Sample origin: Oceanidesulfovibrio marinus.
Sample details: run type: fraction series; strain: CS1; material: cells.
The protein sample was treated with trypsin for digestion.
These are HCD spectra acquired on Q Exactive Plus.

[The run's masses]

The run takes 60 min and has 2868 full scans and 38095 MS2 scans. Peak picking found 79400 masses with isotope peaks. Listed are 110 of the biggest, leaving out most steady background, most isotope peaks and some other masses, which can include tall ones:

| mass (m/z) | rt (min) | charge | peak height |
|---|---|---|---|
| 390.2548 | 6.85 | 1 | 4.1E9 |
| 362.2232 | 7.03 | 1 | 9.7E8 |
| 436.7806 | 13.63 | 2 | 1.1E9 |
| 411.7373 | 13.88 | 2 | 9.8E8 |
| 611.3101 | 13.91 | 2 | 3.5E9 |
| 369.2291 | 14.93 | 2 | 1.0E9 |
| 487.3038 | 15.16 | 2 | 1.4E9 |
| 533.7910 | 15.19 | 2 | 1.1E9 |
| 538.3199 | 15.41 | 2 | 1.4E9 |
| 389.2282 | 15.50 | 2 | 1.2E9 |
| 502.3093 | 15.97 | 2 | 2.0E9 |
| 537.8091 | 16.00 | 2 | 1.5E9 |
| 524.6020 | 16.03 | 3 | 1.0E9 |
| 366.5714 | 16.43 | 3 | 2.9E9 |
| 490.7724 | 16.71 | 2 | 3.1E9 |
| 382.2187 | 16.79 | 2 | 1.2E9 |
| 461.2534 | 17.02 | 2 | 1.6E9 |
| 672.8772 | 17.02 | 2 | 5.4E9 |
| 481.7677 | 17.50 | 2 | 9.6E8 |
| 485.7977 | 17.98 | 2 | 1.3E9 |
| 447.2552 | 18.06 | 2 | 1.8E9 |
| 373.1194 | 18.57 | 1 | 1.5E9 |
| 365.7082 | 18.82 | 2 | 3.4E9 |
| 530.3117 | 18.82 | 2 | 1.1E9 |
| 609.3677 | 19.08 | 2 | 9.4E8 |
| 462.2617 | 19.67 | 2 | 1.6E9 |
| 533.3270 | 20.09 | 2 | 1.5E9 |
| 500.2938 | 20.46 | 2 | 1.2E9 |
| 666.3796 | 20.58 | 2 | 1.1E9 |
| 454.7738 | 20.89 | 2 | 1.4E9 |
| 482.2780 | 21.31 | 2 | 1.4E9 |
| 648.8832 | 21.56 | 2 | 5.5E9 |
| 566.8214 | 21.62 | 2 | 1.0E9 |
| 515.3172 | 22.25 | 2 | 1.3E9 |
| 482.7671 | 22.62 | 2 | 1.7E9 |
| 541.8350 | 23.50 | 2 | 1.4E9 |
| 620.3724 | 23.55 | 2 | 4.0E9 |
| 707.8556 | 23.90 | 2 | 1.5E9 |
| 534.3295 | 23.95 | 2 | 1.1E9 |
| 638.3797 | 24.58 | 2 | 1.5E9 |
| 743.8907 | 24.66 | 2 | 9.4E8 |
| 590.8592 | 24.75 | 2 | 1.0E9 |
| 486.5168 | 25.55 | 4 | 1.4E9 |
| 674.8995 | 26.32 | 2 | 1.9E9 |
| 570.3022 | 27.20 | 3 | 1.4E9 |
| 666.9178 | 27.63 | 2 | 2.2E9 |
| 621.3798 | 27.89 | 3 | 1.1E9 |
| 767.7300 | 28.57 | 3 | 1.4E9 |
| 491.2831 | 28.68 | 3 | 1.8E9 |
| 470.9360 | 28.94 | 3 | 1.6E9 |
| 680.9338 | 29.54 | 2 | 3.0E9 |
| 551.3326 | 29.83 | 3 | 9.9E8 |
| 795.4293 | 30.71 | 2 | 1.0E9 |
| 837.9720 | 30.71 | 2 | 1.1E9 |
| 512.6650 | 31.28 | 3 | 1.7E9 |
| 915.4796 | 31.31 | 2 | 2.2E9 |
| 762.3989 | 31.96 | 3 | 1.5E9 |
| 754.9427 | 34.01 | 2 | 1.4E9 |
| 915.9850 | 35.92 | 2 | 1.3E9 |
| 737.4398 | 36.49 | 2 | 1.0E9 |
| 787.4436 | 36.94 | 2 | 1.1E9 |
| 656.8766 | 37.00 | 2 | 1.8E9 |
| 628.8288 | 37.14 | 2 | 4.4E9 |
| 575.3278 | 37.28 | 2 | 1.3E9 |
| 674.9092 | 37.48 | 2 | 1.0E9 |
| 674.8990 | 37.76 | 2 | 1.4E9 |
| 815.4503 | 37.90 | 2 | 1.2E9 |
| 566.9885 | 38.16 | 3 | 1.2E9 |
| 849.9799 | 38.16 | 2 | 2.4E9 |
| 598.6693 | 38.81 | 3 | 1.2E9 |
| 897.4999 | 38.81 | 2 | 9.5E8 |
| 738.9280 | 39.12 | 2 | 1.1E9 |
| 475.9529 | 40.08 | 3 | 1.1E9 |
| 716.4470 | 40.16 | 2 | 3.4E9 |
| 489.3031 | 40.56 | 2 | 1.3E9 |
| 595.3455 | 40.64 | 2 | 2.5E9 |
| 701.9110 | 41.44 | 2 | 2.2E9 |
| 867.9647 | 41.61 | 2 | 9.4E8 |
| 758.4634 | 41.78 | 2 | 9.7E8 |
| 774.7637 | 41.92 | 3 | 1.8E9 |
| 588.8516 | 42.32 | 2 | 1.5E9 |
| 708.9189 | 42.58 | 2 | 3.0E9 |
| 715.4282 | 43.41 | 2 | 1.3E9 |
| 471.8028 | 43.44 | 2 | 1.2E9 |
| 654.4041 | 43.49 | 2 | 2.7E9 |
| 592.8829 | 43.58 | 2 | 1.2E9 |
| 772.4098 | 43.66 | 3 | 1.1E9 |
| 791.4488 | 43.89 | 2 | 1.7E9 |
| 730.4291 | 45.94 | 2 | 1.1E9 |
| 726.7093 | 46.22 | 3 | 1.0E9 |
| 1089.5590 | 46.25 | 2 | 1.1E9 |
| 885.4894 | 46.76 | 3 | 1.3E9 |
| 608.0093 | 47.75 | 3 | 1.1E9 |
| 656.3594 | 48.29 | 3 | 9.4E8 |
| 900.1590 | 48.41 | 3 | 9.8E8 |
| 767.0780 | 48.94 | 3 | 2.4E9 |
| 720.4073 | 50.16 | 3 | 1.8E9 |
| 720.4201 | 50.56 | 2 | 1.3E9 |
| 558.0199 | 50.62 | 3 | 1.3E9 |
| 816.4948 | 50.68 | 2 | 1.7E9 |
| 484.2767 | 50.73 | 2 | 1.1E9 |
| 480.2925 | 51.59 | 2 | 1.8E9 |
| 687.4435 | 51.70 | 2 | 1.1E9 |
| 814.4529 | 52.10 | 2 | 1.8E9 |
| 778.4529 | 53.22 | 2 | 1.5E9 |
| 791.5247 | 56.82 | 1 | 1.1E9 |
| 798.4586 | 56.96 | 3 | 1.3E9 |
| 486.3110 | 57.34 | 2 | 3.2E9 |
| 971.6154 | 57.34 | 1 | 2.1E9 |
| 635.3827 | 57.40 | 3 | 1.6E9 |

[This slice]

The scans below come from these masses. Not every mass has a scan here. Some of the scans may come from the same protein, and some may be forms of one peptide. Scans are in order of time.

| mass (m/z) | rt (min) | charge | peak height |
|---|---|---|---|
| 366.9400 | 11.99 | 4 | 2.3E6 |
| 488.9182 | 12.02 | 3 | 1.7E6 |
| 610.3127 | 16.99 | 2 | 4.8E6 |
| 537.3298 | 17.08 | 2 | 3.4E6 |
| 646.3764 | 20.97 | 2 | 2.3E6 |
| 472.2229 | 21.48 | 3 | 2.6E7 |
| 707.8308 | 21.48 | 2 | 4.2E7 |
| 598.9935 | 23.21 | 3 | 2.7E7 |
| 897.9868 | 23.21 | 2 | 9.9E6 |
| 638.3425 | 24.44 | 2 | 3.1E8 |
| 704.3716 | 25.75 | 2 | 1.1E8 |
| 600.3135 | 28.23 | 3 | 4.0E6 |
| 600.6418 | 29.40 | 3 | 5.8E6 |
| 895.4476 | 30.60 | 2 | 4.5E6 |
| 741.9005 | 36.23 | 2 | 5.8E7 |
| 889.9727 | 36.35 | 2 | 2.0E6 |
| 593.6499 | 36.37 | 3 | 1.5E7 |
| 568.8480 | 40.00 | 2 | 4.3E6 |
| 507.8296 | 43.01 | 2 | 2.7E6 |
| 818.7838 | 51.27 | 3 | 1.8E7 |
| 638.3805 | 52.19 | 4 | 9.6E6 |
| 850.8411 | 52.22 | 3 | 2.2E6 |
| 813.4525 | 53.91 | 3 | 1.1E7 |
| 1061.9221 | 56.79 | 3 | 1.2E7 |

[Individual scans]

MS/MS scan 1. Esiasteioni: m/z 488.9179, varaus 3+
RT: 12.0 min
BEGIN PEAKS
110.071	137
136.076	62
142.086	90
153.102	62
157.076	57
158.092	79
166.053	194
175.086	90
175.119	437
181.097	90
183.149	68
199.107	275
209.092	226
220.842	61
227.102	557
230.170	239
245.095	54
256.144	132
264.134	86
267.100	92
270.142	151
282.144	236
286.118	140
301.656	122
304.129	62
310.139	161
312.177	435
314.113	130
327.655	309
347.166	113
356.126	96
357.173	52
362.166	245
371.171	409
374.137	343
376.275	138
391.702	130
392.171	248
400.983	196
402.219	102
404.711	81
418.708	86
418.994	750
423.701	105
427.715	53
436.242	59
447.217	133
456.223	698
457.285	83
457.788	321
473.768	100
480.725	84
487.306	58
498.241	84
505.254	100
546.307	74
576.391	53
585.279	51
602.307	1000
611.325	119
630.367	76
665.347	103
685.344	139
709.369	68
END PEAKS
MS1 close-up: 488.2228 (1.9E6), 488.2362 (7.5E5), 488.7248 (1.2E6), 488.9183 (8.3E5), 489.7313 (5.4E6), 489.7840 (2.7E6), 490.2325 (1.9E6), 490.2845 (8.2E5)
Likeliest peptide: [TMT6plex]-GDHDSLLADHR
Conf.: 99%
Other contenders: none
What each peak is: 175.12 y1, 312.18 y2, 371.17 b5++, 327.66 b4++, 362.17 b5-H2O++, 230.17 intact tag, 270.14 b3++, 110.07 imm. H, 611.33 y5, 402.22 b2, 418.71 b6-H2O++, 498.24 y4, 158.09 y1-NH3, 427.72 b6++

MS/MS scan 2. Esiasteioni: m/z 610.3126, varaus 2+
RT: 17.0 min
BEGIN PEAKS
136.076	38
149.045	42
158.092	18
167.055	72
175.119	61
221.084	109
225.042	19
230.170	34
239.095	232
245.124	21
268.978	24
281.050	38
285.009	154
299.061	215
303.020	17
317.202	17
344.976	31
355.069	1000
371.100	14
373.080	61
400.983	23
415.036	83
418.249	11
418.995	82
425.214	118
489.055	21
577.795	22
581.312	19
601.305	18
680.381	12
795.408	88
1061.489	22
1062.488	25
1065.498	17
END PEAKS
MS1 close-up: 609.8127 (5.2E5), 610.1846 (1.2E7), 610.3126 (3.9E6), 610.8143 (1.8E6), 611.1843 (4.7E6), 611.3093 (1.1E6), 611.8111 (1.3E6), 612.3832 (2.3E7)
Likeliest peptide: [TMT6plex]-STYVDYSR
Conf.: 99%
Other contenders: none
What each peak is: 425.21 y3, 795.41 b5, 175.12 y1, 136.08 imm. Y, 230.17 intact tag, 245.12 y2-NH3, 581.31 b3, 158.09 y1-NH3, 601.31 p-H2O++, 317.20 b1, 680.38 b4, 418.25 b2

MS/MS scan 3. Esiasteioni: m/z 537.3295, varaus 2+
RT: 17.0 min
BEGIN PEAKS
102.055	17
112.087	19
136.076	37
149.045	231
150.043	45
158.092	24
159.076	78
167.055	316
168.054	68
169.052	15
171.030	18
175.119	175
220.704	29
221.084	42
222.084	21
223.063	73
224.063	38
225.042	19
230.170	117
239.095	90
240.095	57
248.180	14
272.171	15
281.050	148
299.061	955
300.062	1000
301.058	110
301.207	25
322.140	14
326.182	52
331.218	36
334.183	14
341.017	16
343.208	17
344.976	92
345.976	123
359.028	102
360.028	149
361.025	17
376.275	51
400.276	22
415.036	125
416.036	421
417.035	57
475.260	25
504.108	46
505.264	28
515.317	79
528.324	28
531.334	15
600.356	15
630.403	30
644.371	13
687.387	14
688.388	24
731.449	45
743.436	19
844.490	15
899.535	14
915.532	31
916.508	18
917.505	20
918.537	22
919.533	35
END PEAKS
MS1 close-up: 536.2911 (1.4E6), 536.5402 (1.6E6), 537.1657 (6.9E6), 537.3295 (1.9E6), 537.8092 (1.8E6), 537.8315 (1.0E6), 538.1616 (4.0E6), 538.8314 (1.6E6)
Likeliest peptide: [TMT6plex]-TVTVTPAR
Conf.: 90%
Other contenders: none
What each peak is: 175.12 y1, 230.17 intact tag, 326.18 y3-NH3, 731.45 b5, 331.22 b1, 630.40 b4, 528.32 p-H2O++, 158.09 y1-NH3, 743.44 y7, 112.09 imm. R-NH3, 343.21 y3, 531.33 b3, 899.54 b7, 644.37 y6

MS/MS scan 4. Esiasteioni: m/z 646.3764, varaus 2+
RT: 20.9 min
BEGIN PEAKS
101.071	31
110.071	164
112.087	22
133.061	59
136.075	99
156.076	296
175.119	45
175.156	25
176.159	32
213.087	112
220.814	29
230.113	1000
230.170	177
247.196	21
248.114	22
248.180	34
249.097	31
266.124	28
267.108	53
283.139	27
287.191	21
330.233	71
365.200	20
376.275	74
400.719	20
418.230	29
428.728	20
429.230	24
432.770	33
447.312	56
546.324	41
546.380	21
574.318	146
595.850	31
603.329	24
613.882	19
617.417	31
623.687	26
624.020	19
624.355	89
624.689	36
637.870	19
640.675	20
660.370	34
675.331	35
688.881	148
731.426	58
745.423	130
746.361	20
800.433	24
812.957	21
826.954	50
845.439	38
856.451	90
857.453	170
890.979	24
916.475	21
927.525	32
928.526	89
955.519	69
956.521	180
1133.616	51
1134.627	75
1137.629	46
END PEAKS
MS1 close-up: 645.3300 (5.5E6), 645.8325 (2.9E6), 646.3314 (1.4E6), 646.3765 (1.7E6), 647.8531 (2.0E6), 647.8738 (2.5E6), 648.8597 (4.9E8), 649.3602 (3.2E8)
Likeliest peptide: [TMT6plex]-GMQEAVAK[TMT6plex]
Conf.: 90%
Other contenders: none
What each peak is: 230.17 intact tag, 376.28 y1, 447.31 y2, 845.44 b6, 675.33 b4, 617.42 y4, 101.07 imm. Q, 418.23 b2, 546.38 y3, 916.48 b7, 287.19 b1

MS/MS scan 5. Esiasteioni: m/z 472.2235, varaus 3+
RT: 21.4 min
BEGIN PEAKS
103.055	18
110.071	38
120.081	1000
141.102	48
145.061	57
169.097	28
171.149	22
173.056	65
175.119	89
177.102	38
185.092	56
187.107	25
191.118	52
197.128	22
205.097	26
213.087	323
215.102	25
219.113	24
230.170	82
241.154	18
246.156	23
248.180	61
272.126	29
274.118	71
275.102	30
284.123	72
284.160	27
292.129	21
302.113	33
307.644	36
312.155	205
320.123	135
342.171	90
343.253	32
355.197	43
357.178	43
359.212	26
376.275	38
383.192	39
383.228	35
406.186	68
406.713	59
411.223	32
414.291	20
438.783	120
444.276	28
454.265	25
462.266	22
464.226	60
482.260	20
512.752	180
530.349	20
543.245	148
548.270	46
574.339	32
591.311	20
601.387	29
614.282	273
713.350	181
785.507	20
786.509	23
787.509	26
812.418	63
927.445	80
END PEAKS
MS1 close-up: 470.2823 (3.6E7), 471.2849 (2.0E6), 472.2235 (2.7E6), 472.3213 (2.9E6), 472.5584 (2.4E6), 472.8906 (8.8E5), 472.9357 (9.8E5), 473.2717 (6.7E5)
Likeliest peptide: DGFAPDVVAHC[Carbamidomethyl]AR
Conf.: 99%
Other contenders: none
What each peak is: 120.08 imm. F, 213.09 int. PD, 614.28 y5, 312.16 int. PDV, 713.35 y6, 512.75 y9++, 543.25 y4, 320.12 b3, 175.12 y1, 927.45 y8, 284.12 int. APD, 406.19 y3, 173.06 b2, 812.42 y7, 464.23 y8++, 406.71 y7++, 145.06 a2, 185.09 int. PD-CO, 191.12 int. FA-CO, 141.10 int. AP-CO, 548.27 y10++, 357.18 y6++, 383.19 int. APDV, 177.10 int. GF-CO, 110.07 imm. H, 307.64 y5++, 302.11 b3-H2O, 411.22 int. PDVV, 272.13 y4++, 169.10 int. AP, 205.10 int. GF, 215.10 int. DV, 187.11 int. DV-CO, 219.11 int. FA, 246.16 y2, 292.13 a3, 482.26 int. PDVVA

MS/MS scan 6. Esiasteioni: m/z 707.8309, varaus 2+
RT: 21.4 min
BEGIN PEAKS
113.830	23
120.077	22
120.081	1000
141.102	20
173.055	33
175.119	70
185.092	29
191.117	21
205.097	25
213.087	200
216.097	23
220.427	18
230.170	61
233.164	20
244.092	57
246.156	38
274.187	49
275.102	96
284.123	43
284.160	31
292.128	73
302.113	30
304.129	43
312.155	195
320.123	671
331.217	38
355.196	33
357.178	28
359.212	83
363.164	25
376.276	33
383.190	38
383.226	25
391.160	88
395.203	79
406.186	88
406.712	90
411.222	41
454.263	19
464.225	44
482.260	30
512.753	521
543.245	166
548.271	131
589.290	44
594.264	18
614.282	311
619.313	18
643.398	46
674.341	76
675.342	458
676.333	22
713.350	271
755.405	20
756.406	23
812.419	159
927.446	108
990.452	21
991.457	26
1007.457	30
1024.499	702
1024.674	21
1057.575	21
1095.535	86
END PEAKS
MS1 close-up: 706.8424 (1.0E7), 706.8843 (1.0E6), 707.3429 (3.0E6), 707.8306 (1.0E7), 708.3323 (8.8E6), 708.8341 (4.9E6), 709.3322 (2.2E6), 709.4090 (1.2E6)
The same neutral mass as scan 5, in a different charge state and at about the same time. Recurring here: that scan's y6, y6++, y7, y7++, y8, y8++, y9++ and y10++.
Likeliest peptide: DGFAPDVVAHC[Carbamidomethyl]AR
Conf.: 99%
Other contenders: none
What each peak is: 120.08 imm. F, 1024.50 y9, 320.12 b3, 512.75 y9++, 614.28 y5, 713.35 y6, 213.09 int. PD, 312.16 int. PDV, 543.25 y4, 812.42 y7, 548.27 y10++, 927.45 y8, 406.71 y7++, 406.19 y3, 391.16 b4, 1095.54 y10, 292.13 a3, 175.12 y1, 464.23 y8++, 284.12 int. APD, 411.22 int. PDVV, 246.16 y2, 383.19 int. APDV, 173.06 b2, 302.11 b3-H2O, 482.26 int. PDVVA, 185.09 int. PD-CO, 357.18 y6++, 991.46 b10-H2O, 205.10 int. GF, 363.16 a4

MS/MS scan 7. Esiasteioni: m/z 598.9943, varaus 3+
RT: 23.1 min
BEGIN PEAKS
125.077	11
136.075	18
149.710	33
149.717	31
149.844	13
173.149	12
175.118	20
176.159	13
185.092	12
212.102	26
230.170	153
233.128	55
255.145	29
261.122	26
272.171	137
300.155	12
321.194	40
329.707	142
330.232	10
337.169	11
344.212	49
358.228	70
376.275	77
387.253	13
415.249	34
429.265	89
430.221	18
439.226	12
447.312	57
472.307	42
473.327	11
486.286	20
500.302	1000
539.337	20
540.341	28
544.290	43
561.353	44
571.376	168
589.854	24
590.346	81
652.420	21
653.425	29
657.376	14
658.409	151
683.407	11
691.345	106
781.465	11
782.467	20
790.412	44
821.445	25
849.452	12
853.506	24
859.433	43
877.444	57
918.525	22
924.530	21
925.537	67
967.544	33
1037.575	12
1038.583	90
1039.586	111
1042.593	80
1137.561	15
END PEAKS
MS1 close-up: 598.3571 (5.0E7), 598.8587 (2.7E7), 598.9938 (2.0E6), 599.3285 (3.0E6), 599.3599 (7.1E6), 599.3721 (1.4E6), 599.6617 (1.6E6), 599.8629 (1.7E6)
Likeliest peptide: [TMT6plex]-SASTDVSPYPNAK[TMT6plex]
Conf.: 99%
Other contenders: none
What each peak is: 230.17 intact tag, 658.41 y4, 329.71 y4++, 691.35 b5, 376.28 y1, 877.44 b7, 447.31 y2, 790.41 b6, 561.35 y3, 859.43 b7-H2O, 321.19 y4-NH3++, 918.53 y6, 136.08 imm. Y, 1137.56 b9, 849.45 a7

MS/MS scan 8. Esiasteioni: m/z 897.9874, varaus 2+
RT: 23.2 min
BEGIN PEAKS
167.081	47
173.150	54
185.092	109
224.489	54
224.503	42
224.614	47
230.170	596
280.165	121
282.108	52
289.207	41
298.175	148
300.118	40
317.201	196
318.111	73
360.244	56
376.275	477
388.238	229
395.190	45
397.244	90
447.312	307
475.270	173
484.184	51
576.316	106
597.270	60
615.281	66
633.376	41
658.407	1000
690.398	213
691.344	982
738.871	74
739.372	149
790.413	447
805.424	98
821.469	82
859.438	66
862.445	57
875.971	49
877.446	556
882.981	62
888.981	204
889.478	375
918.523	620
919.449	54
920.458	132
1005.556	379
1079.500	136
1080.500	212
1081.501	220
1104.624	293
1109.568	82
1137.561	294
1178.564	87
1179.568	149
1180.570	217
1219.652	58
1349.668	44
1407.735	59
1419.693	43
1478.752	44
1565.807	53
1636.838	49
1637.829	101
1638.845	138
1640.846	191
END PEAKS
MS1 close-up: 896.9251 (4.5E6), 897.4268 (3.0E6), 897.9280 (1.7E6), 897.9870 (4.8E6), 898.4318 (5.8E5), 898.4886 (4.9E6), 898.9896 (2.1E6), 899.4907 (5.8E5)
The same neutral mass as scan 7, at another charge and at about the same time. Recurring here: that scan's b5, b6, b7, b9, y1, y2, y4 and y6.
Likeliest peptide: [TMT6plex]-SASTDVSPYPNAK[TMT6plex]
Conf.: 99%
Other contenders: none
What each peak is: 658.41 y4, 691.34 b5, 918.52 y6, 230.17 intact tag, 877.45 b7, 376.28 y1, 790.41 b6, 1005.56 y7, 889.48 p-NH3++, 447.31 y2, 1137.56 b9, 1104.62 y8, 388.24 b2, 888.98 p-H2O++, 317.20 b1, 475.27 b3, 185.09 int. SP, 576.32 b4, 821.47 y5, 1109.57 a9, 859.44 b7-H2O, 1407.74 y11, 1219.65 y9, 360.24 a2, 167.08 int. SP-H2O, 1419.69 b12, 289.21 a1

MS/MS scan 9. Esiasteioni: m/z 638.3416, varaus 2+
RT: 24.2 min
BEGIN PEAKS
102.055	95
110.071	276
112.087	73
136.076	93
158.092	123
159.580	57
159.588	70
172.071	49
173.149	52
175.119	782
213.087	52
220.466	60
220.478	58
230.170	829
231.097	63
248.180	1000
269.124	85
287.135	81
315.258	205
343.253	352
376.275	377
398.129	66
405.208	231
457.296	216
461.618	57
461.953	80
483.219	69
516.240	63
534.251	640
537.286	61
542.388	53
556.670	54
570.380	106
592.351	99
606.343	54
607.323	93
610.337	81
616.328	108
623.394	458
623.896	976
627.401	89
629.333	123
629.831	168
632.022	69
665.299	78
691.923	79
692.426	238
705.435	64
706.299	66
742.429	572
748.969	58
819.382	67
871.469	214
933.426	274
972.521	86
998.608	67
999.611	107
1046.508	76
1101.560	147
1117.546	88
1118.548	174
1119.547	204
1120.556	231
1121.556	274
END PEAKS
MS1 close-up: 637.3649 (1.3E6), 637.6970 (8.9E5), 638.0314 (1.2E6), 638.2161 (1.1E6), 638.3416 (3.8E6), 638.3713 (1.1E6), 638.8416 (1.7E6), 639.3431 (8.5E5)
Likeliest peptide: [TMT6plex]-INLGDETER
Conf.: 99%
Other contenders: none
What each peak is: 230.17 intact tag, 175.12 y1, 534.25 y4, 742.43 b5, 343.25 b1, 933.43 y8, 405.21 y3, 457.30 b2, 871.47 b6, 315.26 a1, 629.83 p-NH3++, 1101.56 b8, 158.09 y1-NH3, 629.33 p-H2O++, 570.38 b3, 102.06 imm. E, 627.40 b4, 972.52 b7, 287.14 y2-NH3, 112.09 imm. R-NH3, 819.38 y7, 706.30 y6, 516.24 y4-H2O, 542.39 a3

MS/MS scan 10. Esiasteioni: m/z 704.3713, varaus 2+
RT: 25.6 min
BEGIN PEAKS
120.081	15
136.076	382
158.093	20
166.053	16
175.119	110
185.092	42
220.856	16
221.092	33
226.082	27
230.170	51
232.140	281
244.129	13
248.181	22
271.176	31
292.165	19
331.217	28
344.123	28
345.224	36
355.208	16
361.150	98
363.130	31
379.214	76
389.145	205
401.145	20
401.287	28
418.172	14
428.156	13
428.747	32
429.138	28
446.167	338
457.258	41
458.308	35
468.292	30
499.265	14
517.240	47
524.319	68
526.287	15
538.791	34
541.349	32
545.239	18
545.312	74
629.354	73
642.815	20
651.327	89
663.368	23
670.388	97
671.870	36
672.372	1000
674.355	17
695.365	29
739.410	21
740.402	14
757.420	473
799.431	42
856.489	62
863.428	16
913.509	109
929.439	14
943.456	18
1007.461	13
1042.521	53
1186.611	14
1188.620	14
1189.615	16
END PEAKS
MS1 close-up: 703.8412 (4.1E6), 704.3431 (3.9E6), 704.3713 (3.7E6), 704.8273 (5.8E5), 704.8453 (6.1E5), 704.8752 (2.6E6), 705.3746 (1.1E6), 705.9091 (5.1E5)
Likeliest peptide: [TMT6plex]-TVDEGM[Oxidation]EILR
Conf.: 90%
Other contenders: none
What each peak is: 672.37 p-CH4SO++, 175.12 y1, 670.39 y6-CH4SO, 545.31 b3, 230.17 intact tag, 799.43 y7-CH4SO, 271.18 y2-NH3, 695.37 p-H2O++, 401.29 y3, 331.22 b1, 158.09 y1-NH3, 943.46 b7-CH4SO, 674.36 b4, 863.43 y7, 1007.46 b7

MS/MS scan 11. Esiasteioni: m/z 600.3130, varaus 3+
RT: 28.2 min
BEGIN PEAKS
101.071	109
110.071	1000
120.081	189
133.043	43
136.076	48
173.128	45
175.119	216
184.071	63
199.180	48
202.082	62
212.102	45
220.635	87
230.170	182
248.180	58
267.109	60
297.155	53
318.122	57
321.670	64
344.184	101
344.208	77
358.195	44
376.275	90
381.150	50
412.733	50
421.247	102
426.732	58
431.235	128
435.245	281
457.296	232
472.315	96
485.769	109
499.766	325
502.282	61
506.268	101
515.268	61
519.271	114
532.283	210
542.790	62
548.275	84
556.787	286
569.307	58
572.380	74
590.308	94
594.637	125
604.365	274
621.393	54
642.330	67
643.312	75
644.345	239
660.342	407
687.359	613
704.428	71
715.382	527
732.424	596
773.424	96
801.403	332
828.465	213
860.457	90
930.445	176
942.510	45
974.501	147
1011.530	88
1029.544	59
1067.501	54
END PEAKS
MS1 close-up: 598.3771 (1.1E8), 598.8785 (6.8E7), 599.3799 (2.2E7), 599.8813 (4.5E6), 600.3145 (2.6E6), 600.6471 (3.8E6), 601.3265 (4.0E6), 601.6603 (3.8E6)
Likeliest peptide: [TMT6plex]-NIFQHENPAALC[Carbamidomethyl]R
Conf.: 99%
Other contenders: none
What each peak is: 110.07 imm. H, 687.36 y6, 732.42 b4, 801.40 y7, 499.77 b6++, 556.79 b7++, 435.25 b5++, 604.37 b3, 457.30 b2, 175.12 y1, 120.08 imm. F, 230.17 intact tag, 930.45 y8, 594.64 p-NH3+++, 519.27 y4, 101.07 imm. Q, 344.18 y6++, 590.31 y5, 548.28 b7-NH3++, 704.43 a4, 267.11 int. HE, 426.73 b5-NH3++, 318.12 y2-NH3, 1067.50 y9, 381.15 int. HEN, 212.10 int. NP, 133.04 imm. C(cam)

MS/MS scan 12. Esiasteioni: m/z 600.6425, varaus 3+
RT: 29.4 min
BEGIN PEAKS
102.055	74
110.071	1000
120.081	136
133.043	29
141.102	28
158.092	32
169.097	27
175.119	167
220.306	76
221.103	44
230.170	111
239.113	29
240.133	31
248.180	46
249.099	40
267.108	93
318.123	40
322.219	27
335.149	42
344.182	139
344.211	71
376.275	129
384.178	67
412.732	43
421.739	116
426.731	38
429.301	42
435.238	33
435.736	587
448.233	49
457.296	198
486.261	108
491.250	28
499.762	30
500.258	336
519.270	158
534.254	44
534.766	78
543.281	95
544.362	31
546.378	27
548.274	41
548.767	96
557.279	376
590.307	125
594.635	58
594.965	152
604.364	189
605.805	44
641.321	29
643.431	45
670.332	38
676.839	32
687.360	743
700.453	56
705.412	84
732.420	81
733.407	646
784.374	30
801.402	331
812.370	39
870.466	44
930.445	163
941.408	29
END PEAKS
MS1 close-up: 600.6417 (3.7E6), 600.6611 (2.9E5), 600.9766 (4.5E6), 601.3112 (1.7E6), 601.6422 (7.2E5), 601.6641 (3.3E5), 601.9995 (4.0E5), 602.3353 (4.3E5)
Compared with scan 11, the neutral mass is about 0.99 Da heavier. Recurring here: scan 11's b3, y1, y4, y5, y6, y6++, y7 and y8. Shifted by that mass, divided by the ion's charge: scan 11's b4 to 733.41, b5++ to 435.74, b6++ to 500.26, b7++ to 557.28.
Likeliest peptide: [TMT6plex]-NIFQ[Deamidated]HENPAALC[Carbamidomethyl]R
Conf.: 99%
Other contenders: none
What each peak is: 110.07 imm. H, 687.36 y6, 733.41 b4, 435.74 b5++, 557.28 b7++, 500.26 b6++, 801.40 y7, 457.30 b2, 604.36 b3, 175.12 y1, 930.45 y8, 519.27 y4, 594.97 p-NH3+++, 344.18 y6++, 120.08 imm. F, 590.31 y5, 230.17 intact tag, 548.77 b7-NH3++, 267.11 int. Q[Deamidated]H, 705.41 a4, 102.06 imm. E, 344.21 b1, 594.64 p-H2O+++, 448.23 y3, 870.47 b5, 605.81 b8++, 534.25 y9++, 335.15 y2, 429.30 a2, 548.27 b7-H2O++, 318.12 y2-NH3, 426.73 b5-H2O++, 670.33 y6-NH3, 676.84 b10++, 158.09 y1-NH3, 240.13 int. PAA, 784.37 y7-NH3, 641.32 b9++, 239.11 int. Q[Deamidated]H-CO, 133.04 imm. C(cam), 491.25 b6-H2O++, 141.10 int. PA-CO, 169.10 int. PA

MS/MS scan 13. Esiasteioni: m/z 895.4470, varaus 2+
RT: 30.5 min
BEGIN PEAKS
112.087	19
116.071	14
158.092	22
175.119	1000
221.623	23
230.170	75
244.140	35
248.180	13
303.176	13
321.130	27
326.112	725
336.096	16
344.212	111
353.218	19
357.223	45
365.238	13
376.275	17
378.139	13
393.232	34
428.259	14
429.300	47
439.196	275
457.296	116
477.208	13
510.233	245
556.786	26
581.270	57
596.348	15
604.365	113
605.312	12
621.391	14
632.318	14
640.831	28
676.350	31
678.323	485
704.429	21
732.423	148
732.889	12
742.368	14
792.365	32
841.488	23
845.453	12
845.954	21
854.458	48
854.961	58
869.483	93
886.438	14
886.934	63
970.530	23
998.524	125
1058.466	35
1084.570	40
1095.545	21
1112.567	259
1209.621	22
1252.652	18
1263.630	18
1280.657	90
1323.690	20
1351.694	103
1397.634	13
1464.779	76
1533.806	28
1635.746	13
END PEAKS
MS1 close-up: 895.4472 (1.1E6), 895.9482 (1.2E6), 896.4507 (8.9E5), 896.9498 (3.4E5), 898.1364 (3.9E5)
Relative to scan 11, this peptide measures about 9.04 Da lighter. Shared peaks include that scan's b2, b3, b4, b7++ and y1. Shifted by that mass: that scan's y4 to 510.23, y5 to 581.27, y6 to 678.32, y7 to 792.37, y9 to 1058.47.
Likeliest peptide: [TMT6plex]-NIFQHENPAALC[Trioxidation]R
Conf.: 90%
Other contenders: none
What each peak is: 175.12 y1, 326.11 y2, 678.32 y6, 439.20 y3, 1112.57 b7, 510.23 y4, 732.42 b4, 998.52 b6, 457.30 b2, 604.37 b3, 344.21 b1, 1351.69 b10, 869.48 b5, 1280.66 b9, 1464.78 b11, 230.17 intact tag, 886.93 p-NH3++, 581.27 y5, 429.30 a2, 1084.57 a7, 1058.47 y9, 792.37 y7, 676.35 b10++, 640.83 b9++, 556.79 b7++, 970.53 a6, 841.49 a5, 158.09 y1-NH3, 1209.62 b8, 704.43 a4, 1095.55 b7-NH3, 1323.69 a10, 353.22 int. PAAL, 112.09 imm. R-NH3, 1263.63 b9-NH3, 632.32 b9-NH3++, 886.44 p-H2O++, 732.89 b11++, 605.31 b8++

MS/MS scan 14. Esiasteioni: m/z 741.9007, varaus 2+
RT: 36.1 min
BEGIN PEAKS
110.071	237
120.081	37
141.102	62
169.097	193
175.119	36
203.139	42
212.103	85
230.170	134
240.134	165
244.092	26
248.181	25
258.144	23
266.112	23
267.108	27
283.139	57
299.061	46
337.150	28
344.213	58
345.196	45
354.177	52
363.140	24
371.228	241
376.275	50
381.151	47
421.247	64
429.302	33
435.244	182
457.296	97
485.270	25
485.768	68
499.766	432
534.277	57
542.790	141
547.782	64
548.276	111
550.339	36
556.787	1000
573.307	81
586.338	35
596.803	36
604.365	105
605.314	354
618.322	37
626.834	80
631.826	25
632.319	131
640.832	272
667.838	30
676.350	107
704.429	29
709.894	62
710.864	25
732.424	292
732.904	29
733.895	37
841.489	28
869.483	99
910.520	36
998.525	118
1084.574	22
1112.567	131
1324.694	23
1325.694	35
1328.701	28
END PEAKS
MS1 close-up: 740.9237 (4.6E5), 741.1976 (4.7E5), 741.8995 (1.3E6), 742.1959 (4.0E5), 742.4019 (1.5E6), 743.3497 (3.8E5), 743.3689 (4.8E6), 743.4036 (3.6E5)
Relative to scan 11, the neutral mass is about 316.13 Da lighter. Shared peaks include scan 11's b2, b3, b4, b5++, b6++ and b7++. Moved by the same mass: scan 11's y4 to 203.14 (y2 here), y6 to 371.23 (y4 here), y7 to 485.27 (y5 here).
Likeliest peptide: [TMT6plex]-NIFQHENPAAL
Conf.: 99%
Other contenders: none
What each peak is: 556.79 b7++, 499.77 b6++, 605.31 b8++, 732.42 b4, 640.83 b9++, 371.23 y4, 110.07 imm. H, 169.10 int. PA, 435.24 b5++, 240.13 int. PAA, 230.17 intact tag, 632.32 b9-NH3++, 1112.57 b7, 998.53 b6, 548.28 b7-NH3++, 676.35 b10++, 604.37 b3, 869.48 b5, 457.30 b2, 212.10 int. NP, 547.78 b7-H2O++, 141.10 int. PA-CO, 344.21 b1, 283.14 int. NPA, 354.18 int. NPAA, 381.15 int. HEN, 203.14 y2, 120.08 imm. F, 596.80 b8-NH3++, 429.30 a2, 667.84 b10-NH3++, 704.43 a4, 841.49 a5, 267.11 int. HE, 244.09 int. EN, 485.27 y5, 631.83 b9-H2O++, 363.14 int. HEN-H2O, 1084.57 a7

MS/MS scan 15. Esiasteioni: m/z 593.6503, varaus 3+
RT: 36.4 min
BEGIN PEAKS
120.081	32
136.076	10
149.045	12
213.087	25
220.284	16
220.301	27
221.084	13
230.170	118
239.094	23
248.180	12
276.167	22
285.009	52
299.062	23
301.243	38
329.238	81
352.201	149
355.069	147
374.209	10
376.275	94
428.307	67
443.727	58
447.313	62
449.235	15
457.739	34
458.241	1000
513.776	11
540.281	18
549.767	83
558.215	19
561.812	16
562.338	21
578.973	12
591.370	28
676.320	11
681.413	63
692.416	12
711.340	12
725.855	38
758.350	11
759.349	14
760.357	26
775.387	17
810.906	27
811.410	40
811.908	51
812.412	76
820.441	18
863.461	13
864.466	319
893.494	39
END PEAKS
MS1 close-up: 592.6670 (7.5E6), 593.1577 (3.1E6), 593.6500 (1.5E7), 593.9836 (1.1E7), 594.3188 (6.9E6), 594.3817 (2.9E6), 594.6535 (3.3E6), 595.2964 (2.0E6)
Likeliest peptide: [TMT6plex]-VVYTGDPDSFAK[TMT6plex] with a sodium ion in place of a proton (+21.982 Da); the site is not settled
Conf.: 90%
Other contenders: none
What each peak is: 458.24 y6++, 864.47 b6, 230.17 intact tag, 376.28 y1, 329.24 b1, 428.31 b2, 681.41 y4, 447.31 y2, 301.24 a1, 725.86 y11++, 120.08 imm. F, 591.37 b3, 213.09 int. DP, 449.24 y6-H2O++, 692.42 b4, 676.32 y10++, 136.08 imm. Y

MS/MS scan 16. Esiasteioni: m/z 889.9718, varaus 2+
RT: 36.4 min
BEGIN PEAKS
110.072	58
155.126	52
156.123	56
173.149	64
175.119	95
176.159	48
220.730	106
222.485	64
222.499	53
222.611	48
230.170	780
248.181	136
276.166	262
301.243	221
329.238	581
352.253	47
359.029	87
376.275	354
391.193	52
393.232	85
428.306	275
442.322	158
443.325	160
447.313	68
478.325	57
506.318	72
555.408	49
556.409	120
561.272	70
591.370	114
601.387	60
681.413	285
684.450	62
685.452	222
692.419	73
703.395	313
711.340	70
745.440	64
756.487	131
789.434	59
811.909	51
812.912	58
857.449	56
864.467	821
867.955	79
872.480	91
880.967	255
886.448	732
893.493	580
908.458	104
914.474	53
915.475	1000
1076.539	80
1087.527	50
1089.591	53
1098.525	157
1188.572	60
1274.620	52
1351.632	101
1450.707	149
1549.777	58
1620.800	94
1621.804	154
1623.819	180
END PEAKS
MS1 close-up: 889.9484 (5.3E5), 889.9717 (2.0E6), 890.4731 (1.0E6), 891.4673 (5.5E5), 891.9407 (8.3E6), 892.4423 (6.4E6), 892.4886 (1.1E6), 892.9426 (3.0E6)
Same neutral mass as scan 15, at another charge and at about the same time. Shared peaks include that scan's b1, b2, b3, b4, b6, y1, y2 and y4.
Likeliest peptide: [TMT6plex]-VVYTGDPDSFAK[TMT6plex] + a sodium ion in place of a proton (+21.982 Da) (site open)
Conf.: 90%
Other contenders: none
What each peak is: 915.48 y6, 864.47 b6, 230.17 intact tag, 329.24 b1, 376.28 y1, 681.41 y4, 428.31 b2, 880.97 p-H2O++, 301.24 a1, 1098.53 b8, 1450.71 y11, 591.37 b3, 1351.63 y10, 692.42 b4, 447.31 y2, 1188.57 y9, 1087.53 y8

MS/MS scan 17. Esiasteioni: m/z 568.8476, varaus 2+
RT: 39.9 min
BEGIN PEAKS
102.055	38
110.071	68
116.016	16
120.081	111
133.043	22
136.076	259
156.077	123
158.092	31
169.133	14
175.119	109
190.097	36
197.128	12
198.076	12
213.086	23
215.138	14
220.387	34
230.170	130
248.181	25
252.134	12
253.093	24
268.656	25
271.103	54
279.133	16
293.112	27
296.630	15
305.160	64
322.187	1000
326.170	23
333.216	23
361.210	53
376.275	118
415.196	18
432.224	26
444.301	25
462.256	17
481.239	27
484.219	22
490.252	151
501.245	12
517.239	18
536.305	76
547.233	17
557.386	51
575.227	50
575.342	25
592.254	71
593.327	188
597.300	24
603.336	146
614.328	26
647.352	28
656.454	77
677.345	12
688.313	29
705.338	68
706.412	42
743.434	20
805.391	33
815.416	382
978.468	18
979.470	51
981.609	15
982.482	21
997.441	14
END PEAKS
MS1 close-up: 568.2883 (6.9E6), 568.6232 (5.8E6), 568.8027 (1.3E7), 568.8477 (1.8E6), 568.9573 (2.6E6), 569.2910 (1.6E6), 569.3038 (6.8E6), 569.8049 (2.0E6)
Likeliest peptide: [TMT6plex]-TIIVPLDH
Conf.: 70%
Other contenders: none
What each peak is: 230.17 intact tag, 156.08 y1, 656.45 b4, 110.07 imm. H, 271.10 y2, 557.39 b3, 481.24 y4, 444.30 b2, 253.09 y2-H2O, 981.61 b7

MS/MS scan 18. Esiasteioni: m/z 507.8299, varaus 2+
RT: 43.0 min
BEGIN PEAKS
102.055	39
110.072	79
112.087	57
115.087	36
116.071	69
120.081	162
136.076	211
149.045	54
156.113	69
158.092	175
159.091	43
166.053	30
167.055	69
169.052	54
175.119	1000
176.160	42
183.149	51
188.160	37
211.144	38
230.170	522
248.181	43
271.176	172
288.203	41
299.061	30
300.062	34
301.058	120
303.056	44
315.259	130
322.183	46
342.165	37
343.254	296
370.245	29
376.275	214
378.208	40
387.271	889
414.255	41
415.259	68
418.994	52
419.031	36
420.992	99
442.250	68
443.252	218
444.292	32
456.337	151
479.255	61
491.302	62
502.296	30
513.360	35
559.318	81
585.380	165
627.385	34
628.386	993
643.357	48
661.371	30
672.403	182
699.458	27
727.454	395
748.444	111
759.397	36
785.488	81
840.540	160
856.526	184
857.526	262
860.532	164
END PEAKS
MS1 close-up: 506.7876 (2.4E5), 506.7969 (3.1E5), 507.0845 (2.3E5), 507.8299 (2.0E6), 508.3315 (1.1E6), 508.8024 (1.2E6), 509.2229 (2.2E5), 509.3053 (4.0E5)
Likeliest peptide: [TMT6plex]-LLGDVLR
Conf.: 99%
Other contenders: none
What each peak is: 175.12 y1, 628.39 b4, 387.27 y3, 230.17 intact tag, 727.45 b5, 343.25 b1, 672.40 y6, 158.09 y1-NH3, 271.18 y2-NH3, 840.54 b6, 456.34 b2, 315.26 a1, 559.32 y5, 112.09 imm. R-NH3, 288.20 y2, 513.36 b3, 502.30 y4, 370.25 y3-NH3, 699.46 a5

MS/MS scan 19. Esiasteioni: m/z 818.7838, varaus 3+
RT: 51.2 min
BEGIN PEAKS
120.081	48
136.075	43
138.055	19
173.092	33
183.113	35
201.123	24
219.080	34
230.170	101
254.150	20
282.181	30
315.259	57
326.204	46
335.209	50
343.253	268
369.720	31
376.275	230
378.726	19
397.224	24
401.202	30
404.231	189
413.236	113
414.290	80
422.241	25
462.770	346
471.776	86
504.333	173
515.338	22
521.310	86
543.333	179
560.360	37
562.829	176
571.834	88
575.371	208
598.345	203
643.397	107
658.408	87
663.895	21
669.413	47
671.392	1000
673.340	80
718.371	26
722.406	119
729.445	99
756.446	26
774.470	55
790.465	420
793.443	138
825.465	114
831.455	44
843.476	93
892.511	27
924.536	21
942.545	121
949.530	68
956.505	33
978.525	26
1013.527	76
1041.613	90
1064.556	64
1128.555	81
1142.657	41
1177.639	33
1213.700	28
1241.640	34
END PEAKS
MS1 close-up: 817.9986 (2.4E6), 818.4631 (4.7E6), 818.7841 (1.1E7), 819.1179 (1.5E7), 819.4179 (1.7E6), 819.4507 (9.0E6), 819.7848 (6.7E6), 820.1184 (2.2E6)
Likeliest peptide: [TMT6plex]-IPGTASSVVTALDGYAM[Oxidation]AQK[TMT6plex]
Conf.: 99%
Other contenders: none
What each peak is: 343.25 b1, 376.28 y1, 575.37 y3, 504.33 y2, 793.44 y5, 942.55 b8, 722.41 y4, 825.47 b7-H2O, 230.17 intact tag, 729.45 y5-CH4SO, 843.48 b7, 1041.61 b9, 658.41 y4-CH4SO, 1128.56 y8, 1013.53 y7, 949.53 y7-CH4SO, 1064.56 y8-CH4SO, 315.26 a1, 669.41 b5, 136.08 imm. Y, 1142.66 b10, 1241.64 y9, 956.51 y6, 1177.64 y9-CH4SO, 401.20 int. TALD, 1213.70 b11, 892.51 y6-CH4SO, 756.45 b6, 397.22 y5++, 924.54 b8-H2O

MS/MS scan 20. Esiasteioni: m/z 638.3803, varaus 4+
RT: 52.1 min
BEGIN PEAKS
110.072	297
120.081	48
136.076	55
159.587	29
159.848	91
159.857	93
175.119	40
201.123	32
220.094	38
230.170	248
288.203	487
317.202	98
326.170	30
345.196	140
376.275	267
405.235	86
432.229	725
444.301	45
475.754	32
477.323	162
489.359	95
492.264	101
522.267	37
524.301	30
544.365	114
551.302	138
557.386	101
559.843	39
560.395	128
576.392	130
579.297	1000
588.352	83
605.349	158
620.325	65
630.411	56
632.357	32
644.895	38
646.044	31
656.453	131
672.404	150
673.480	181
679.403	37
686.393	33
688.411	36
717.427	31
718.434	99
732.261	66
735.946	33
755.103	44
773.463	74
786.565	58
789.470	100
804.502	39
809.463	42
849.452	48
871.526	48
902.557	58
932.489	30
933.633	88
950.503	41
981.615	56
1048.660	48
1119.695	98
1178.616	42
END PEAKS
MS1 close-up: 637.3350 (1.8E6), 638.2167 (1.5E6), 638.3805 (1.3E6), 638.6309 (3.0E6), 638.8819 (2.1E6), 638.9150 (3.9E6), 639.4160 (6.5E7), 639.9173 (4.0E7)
Likeliest peptide: [TMT6plex]-TIIVPLDHGISIGPVHGLVDLR
Conf.: 99%
Other contenders: none
What each peak is: 288.20 y2, 110.07 imm. H, 230.17 intact tag, 672.40 y6, 656.45 b4, 557.39 b3, 405.24 y7++, 588.35 b9++, 773.46 b13++, 981.62 b7, 871.53 b15++, 444.30 b2, 755.10 b20+++, 809.46 y7, 175.12 y1, 559.84 b8++, 644.90 b10++, 679.40 b11-H2O++, 688.41 b11++, 735.95 b12-H2O++, 632.36 y18+++, 646.04 b17+++, 326.17 int. PLD

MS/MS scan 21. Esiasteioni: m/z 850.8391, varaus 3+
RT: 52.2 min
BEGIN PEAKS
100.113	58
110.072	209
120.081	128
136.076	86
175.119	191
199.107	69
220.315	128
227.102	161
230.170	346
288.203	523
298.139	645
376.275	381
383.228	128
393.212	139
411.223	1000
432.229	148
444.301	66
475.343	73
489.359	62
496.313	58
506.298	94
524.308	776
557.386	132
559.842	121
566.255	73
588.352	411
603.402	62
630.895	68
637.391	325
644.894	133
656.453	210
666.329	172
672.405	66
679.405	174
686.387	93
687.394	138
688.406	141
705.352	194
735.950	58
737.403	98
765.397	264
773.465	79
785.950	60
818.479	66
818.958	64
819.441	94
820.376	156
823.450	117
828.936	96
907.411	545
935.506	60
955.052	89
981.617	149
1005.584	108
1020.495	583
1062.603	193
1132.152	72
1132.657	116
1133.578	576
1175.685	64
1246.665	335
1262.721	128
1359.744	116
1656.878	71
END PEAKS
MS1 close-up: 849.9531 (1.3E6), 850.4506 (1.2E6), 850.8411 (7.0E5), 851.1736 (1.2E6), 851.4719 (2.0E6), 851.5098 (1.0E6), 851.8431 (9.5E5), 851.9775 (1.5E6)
The same neutral mass as scan 20, in a different charge state and at about the same time. Shared peaks include scan 20's b8++, b9++, b10++, b11++, b13++, y1, y2 and y6.
Likeliest peptide: [TMT6plex]-TIIVPLDHGISIGPVHGLVDLR
Conf.: 99%
Other contenders: none
What each peak is: 288.20 y2, 588.35 b9++, 230.17 intact tag, 656.45 b4, 110.07 imm. H, 1062.60 y10, 175.12 y1, 679.41 b11-H2O++, 981.62 b7, 688.41 b11++, 644.89 b10++, 557.39 b3, 1262.72 y12, 559.84 b8++, 1132.66 b20++ iso1, 1005.58 y9, 773.47 b13++, 1132.15 b20++, 444.30 b2, 672.41 y6, 735.95 b12-H2O++

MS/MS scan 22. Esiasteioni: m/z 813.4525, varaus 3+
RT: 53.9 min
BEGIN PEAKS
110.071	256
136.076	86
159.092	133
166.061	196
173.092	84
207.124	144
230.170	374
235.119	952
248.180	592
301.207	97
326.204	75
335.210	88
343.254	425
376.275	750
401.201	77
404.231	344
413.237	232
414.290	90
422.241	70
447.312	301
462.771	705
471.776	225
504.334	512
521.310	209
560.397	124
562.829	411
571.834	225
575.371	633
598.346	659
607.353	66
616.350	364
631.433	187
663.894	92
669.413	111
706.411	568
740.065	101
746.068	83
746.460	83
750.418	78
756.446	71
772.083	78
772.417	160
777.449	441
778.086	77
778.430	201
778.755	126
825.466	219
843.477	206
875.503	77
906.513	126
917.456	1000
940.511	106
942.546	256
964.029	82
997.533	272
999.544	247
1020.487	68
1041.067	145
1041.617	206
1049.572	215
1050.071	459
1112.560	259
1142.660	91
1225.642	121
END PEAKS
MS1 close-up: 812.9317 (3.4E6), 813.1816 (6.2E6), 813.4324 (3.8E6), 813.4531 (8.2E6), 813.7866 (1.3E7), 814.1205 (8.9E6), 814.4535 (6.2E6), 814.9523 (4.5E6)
Compared with scan 19, this peptide measures about 15.99 Da lighter. Recurring here: scan 19's b6, b7, b8, b9, b10, y1, y2 and y3. Moved by the same mass: scan 19's y4 to 706.41, y5 to 777.45, y6 to 940.51, y7 to 997.53, y8 to 1112.56.
Likeliest peptide: [TMT6plex]-IPGTASSVVTALDGYAMAQK[TMT6plex]
Conf.: 99%
Other contenders: none
What each peak is: 376.28 y1, 575.37 y3, 706.41 y4, 504.33 y2, 777.45 y5, 343.25 b1, 230.17 intact tag, 997.53 y7, 1112.56 y8, 942.55 b8, 825.47 b7-H2O, 843.48 b7, 1041.62 b9, 1225.64 y9, 669.41 b5, 940.51 y6, 1142.66 b10, 136.08 imm. Y, 401.20 int. TALD, 756.45 b6

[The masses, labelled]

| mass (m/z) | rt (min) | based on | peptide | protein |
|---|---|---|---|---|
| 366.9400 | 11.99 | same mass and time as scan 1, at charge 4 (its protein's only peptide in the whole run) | [TMT6plex]-GDHDSLLADHR | DUF2333 domain-containing protein (A0A6P1ZJL6) (rests on one peptide) |
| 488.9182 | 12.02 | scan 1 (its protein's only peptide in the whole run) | [TMT6plex]-GDHDSLLADHR | DUF2333 domain-containing protein (A0A6P1ZJL6) (rests on one peptide) |
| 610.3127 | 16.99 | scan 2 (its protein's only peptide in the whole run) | [TMT6plex]-STYVDYSR | Glycosyltransferase family 2 protein (A0ABX6NI17) (rests on one peptide) |
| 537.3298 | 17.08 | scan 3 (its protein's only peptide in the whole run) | [TMT6plex]-TVTVTPAR | DEAD/DEAH box helicase (A0ABX6NMK5) (rests on one peptide) |
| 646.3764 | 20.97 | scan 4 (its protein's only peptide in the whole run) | [TMT6plex]-GMQEAVAK[TMT6plex] | Extracellular solute-binding protein (A0ABX6NDN7) (rests on one peptide) |
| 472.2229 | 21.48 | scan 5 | DGFAPDVVAHC[Carbamidomethyl]AR | 2-amino-3,7-dideoxy-D-threo-hept-6-ulosonate synthase (A0A6P1ZKA1) |
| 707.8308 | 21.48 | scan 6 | DGFAPDVVAHC[Carbamidomethyl]AR | 2-amino-3,7-dideoxy-D-threo-hept-6-ulosonate synthase (A0A6P1ZKA1) |
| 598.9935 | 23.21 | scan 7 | [TMT6plex]-SASTDVSPYPNAK[TMT6plex] | 2-amino-3,7-dideoxy-D-threo-hept-6-ulosonate synthase (A0A6P1ZKA1) |
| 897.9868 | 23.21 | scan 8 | [TMT6plex]-SASTDVSPYPNAK[TMT6plex] | 2-amino-3,7-dideoxy-D-threo-hept-6-ulosonate synthase (A0A6P1ZKA1) |
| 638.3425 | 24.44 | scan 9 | [TMT6plex]-INLGDETER | 2-amino-3,7-dideoxy-D-threo-hept-6-ulosonate synthase (A0A6P1ZKA1) |
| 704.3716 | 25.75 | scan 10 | [TMT6plex]-TVDEGM[Oxidation]EILR | 2-amino-3,7-dideoxy-D-threo-hept-6-ulosonate synthase (A0A6P1ZKA1) |
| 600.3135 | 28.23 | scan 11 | [TMT6plex]-NIFQHENPAALC[Carbamidomethyl]R | 2-amino-3,7-dideoxy-D-threo-hept-6-ulosonate synthase (A0A6P1ZKA1) |
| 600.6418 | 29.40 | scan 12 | [TMT6plex]-NIFQ[Deamidated]HENPAALC[Carbamidomethyl]R | 2-amino-3,7-dideoxy-D-threo-hept-6-ulosonate synthase (A0A6P1ZKA1) |
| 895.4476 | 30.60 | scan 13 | [TMT6plex]-NIFQHENPAALC[Trioxidation]R | 2-amino-3,7-dideoxy-D-threo-hept-6-ulosonate synthase (A0A6P1ZKA1) |
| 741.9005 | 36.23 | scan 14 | [TMT6plex]-NIFQHENPAAL | 2-amino-3,7-dideoxy-D-threo-hept-6-ulosonate synthase (A0A6P1ZKA1) |
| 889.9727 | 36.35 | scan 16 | [TMT6plex]-VVYTGDPDSFAK[TMT6plex] plus a sodium ion in place of a proton (+21.982 Da), site not determined | 2-amino-3,7-dideoxy-D-threo-hept-6-ulosonate synthase (A0A6P1ZKA1) |
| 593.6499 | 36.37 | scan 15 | [TMT6plex]-VVYTGDPDSFAK[TMT6plex] plus a sodium ion in place of a proton (+21.982 Da), site not determined | 2-amino-3,7-dideoxy-D-threo-hept-6-ulosonate synthase (A0A6P1ZKA1) |
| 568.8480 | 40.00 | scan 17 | [TMT6plex]-TIIVPLDH (uncertain) | 2-amino-3,7-dideoxy-D-threo-hept-6-ulosonate synthase (A0A6P1ZKA1), if the peptide is right |
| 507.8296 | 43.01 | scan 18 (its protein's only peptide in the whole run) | [TMT6plex]-LLGDVLR | TetR/AcrR family transcriptional regulator (A0A6P1ZIU5) (rests on one peptide) |
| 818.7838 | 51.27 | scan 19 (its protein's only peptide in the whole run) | [TMT6plex]-IPGTASSVVTALDGYAM[Oxidation]AQK[TMT6plex] | C4-dicarboxylate ABC transporter (A0A6P1ZQR8) (rests on one peptide) |
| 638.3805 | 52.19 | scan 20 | [TMT6plex]-TIIVPLDHGISIGPVHGLVDLR | 2-amino-3,7-dideoxy-D-threo-hept-6-ulosonate synthase (A0A6P1ZKA1) |
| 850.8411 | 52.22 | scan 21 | [TMT6plex]-TIIVPLDHGISIGPVHGLVDLR | 2-amino-3,7-dideoxy-D-threo-hept-6-ulosonate synthase (A0A6P1ZKA1) |
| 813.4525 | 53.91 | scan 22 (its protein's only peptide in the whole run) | [TMT6plex]-IPGTASSVVTALDGYAMAQK[TMT6plex] | C4-dicarboxylate ABC transporter (A0A6P1ZQR8) (rests on one peptide) |
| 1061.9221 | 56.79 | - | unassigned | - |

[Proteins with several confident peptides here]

- Scans 5, 6, 7, 8, 9, 10, 11, 12, 13, 14, 15, 16, 20 and 21: 8 peptides of 2-amino-3,7-dideoxy-D-threo-hept-6-ulosonate synthase (DQK91_05050, A0A6P1ZKA1). These scans cover residues 20-41, 80-92, 113-121, 154-166, 178-189, 232-244 and 255-264 of its 268 residues. Scan 17 may belong here too.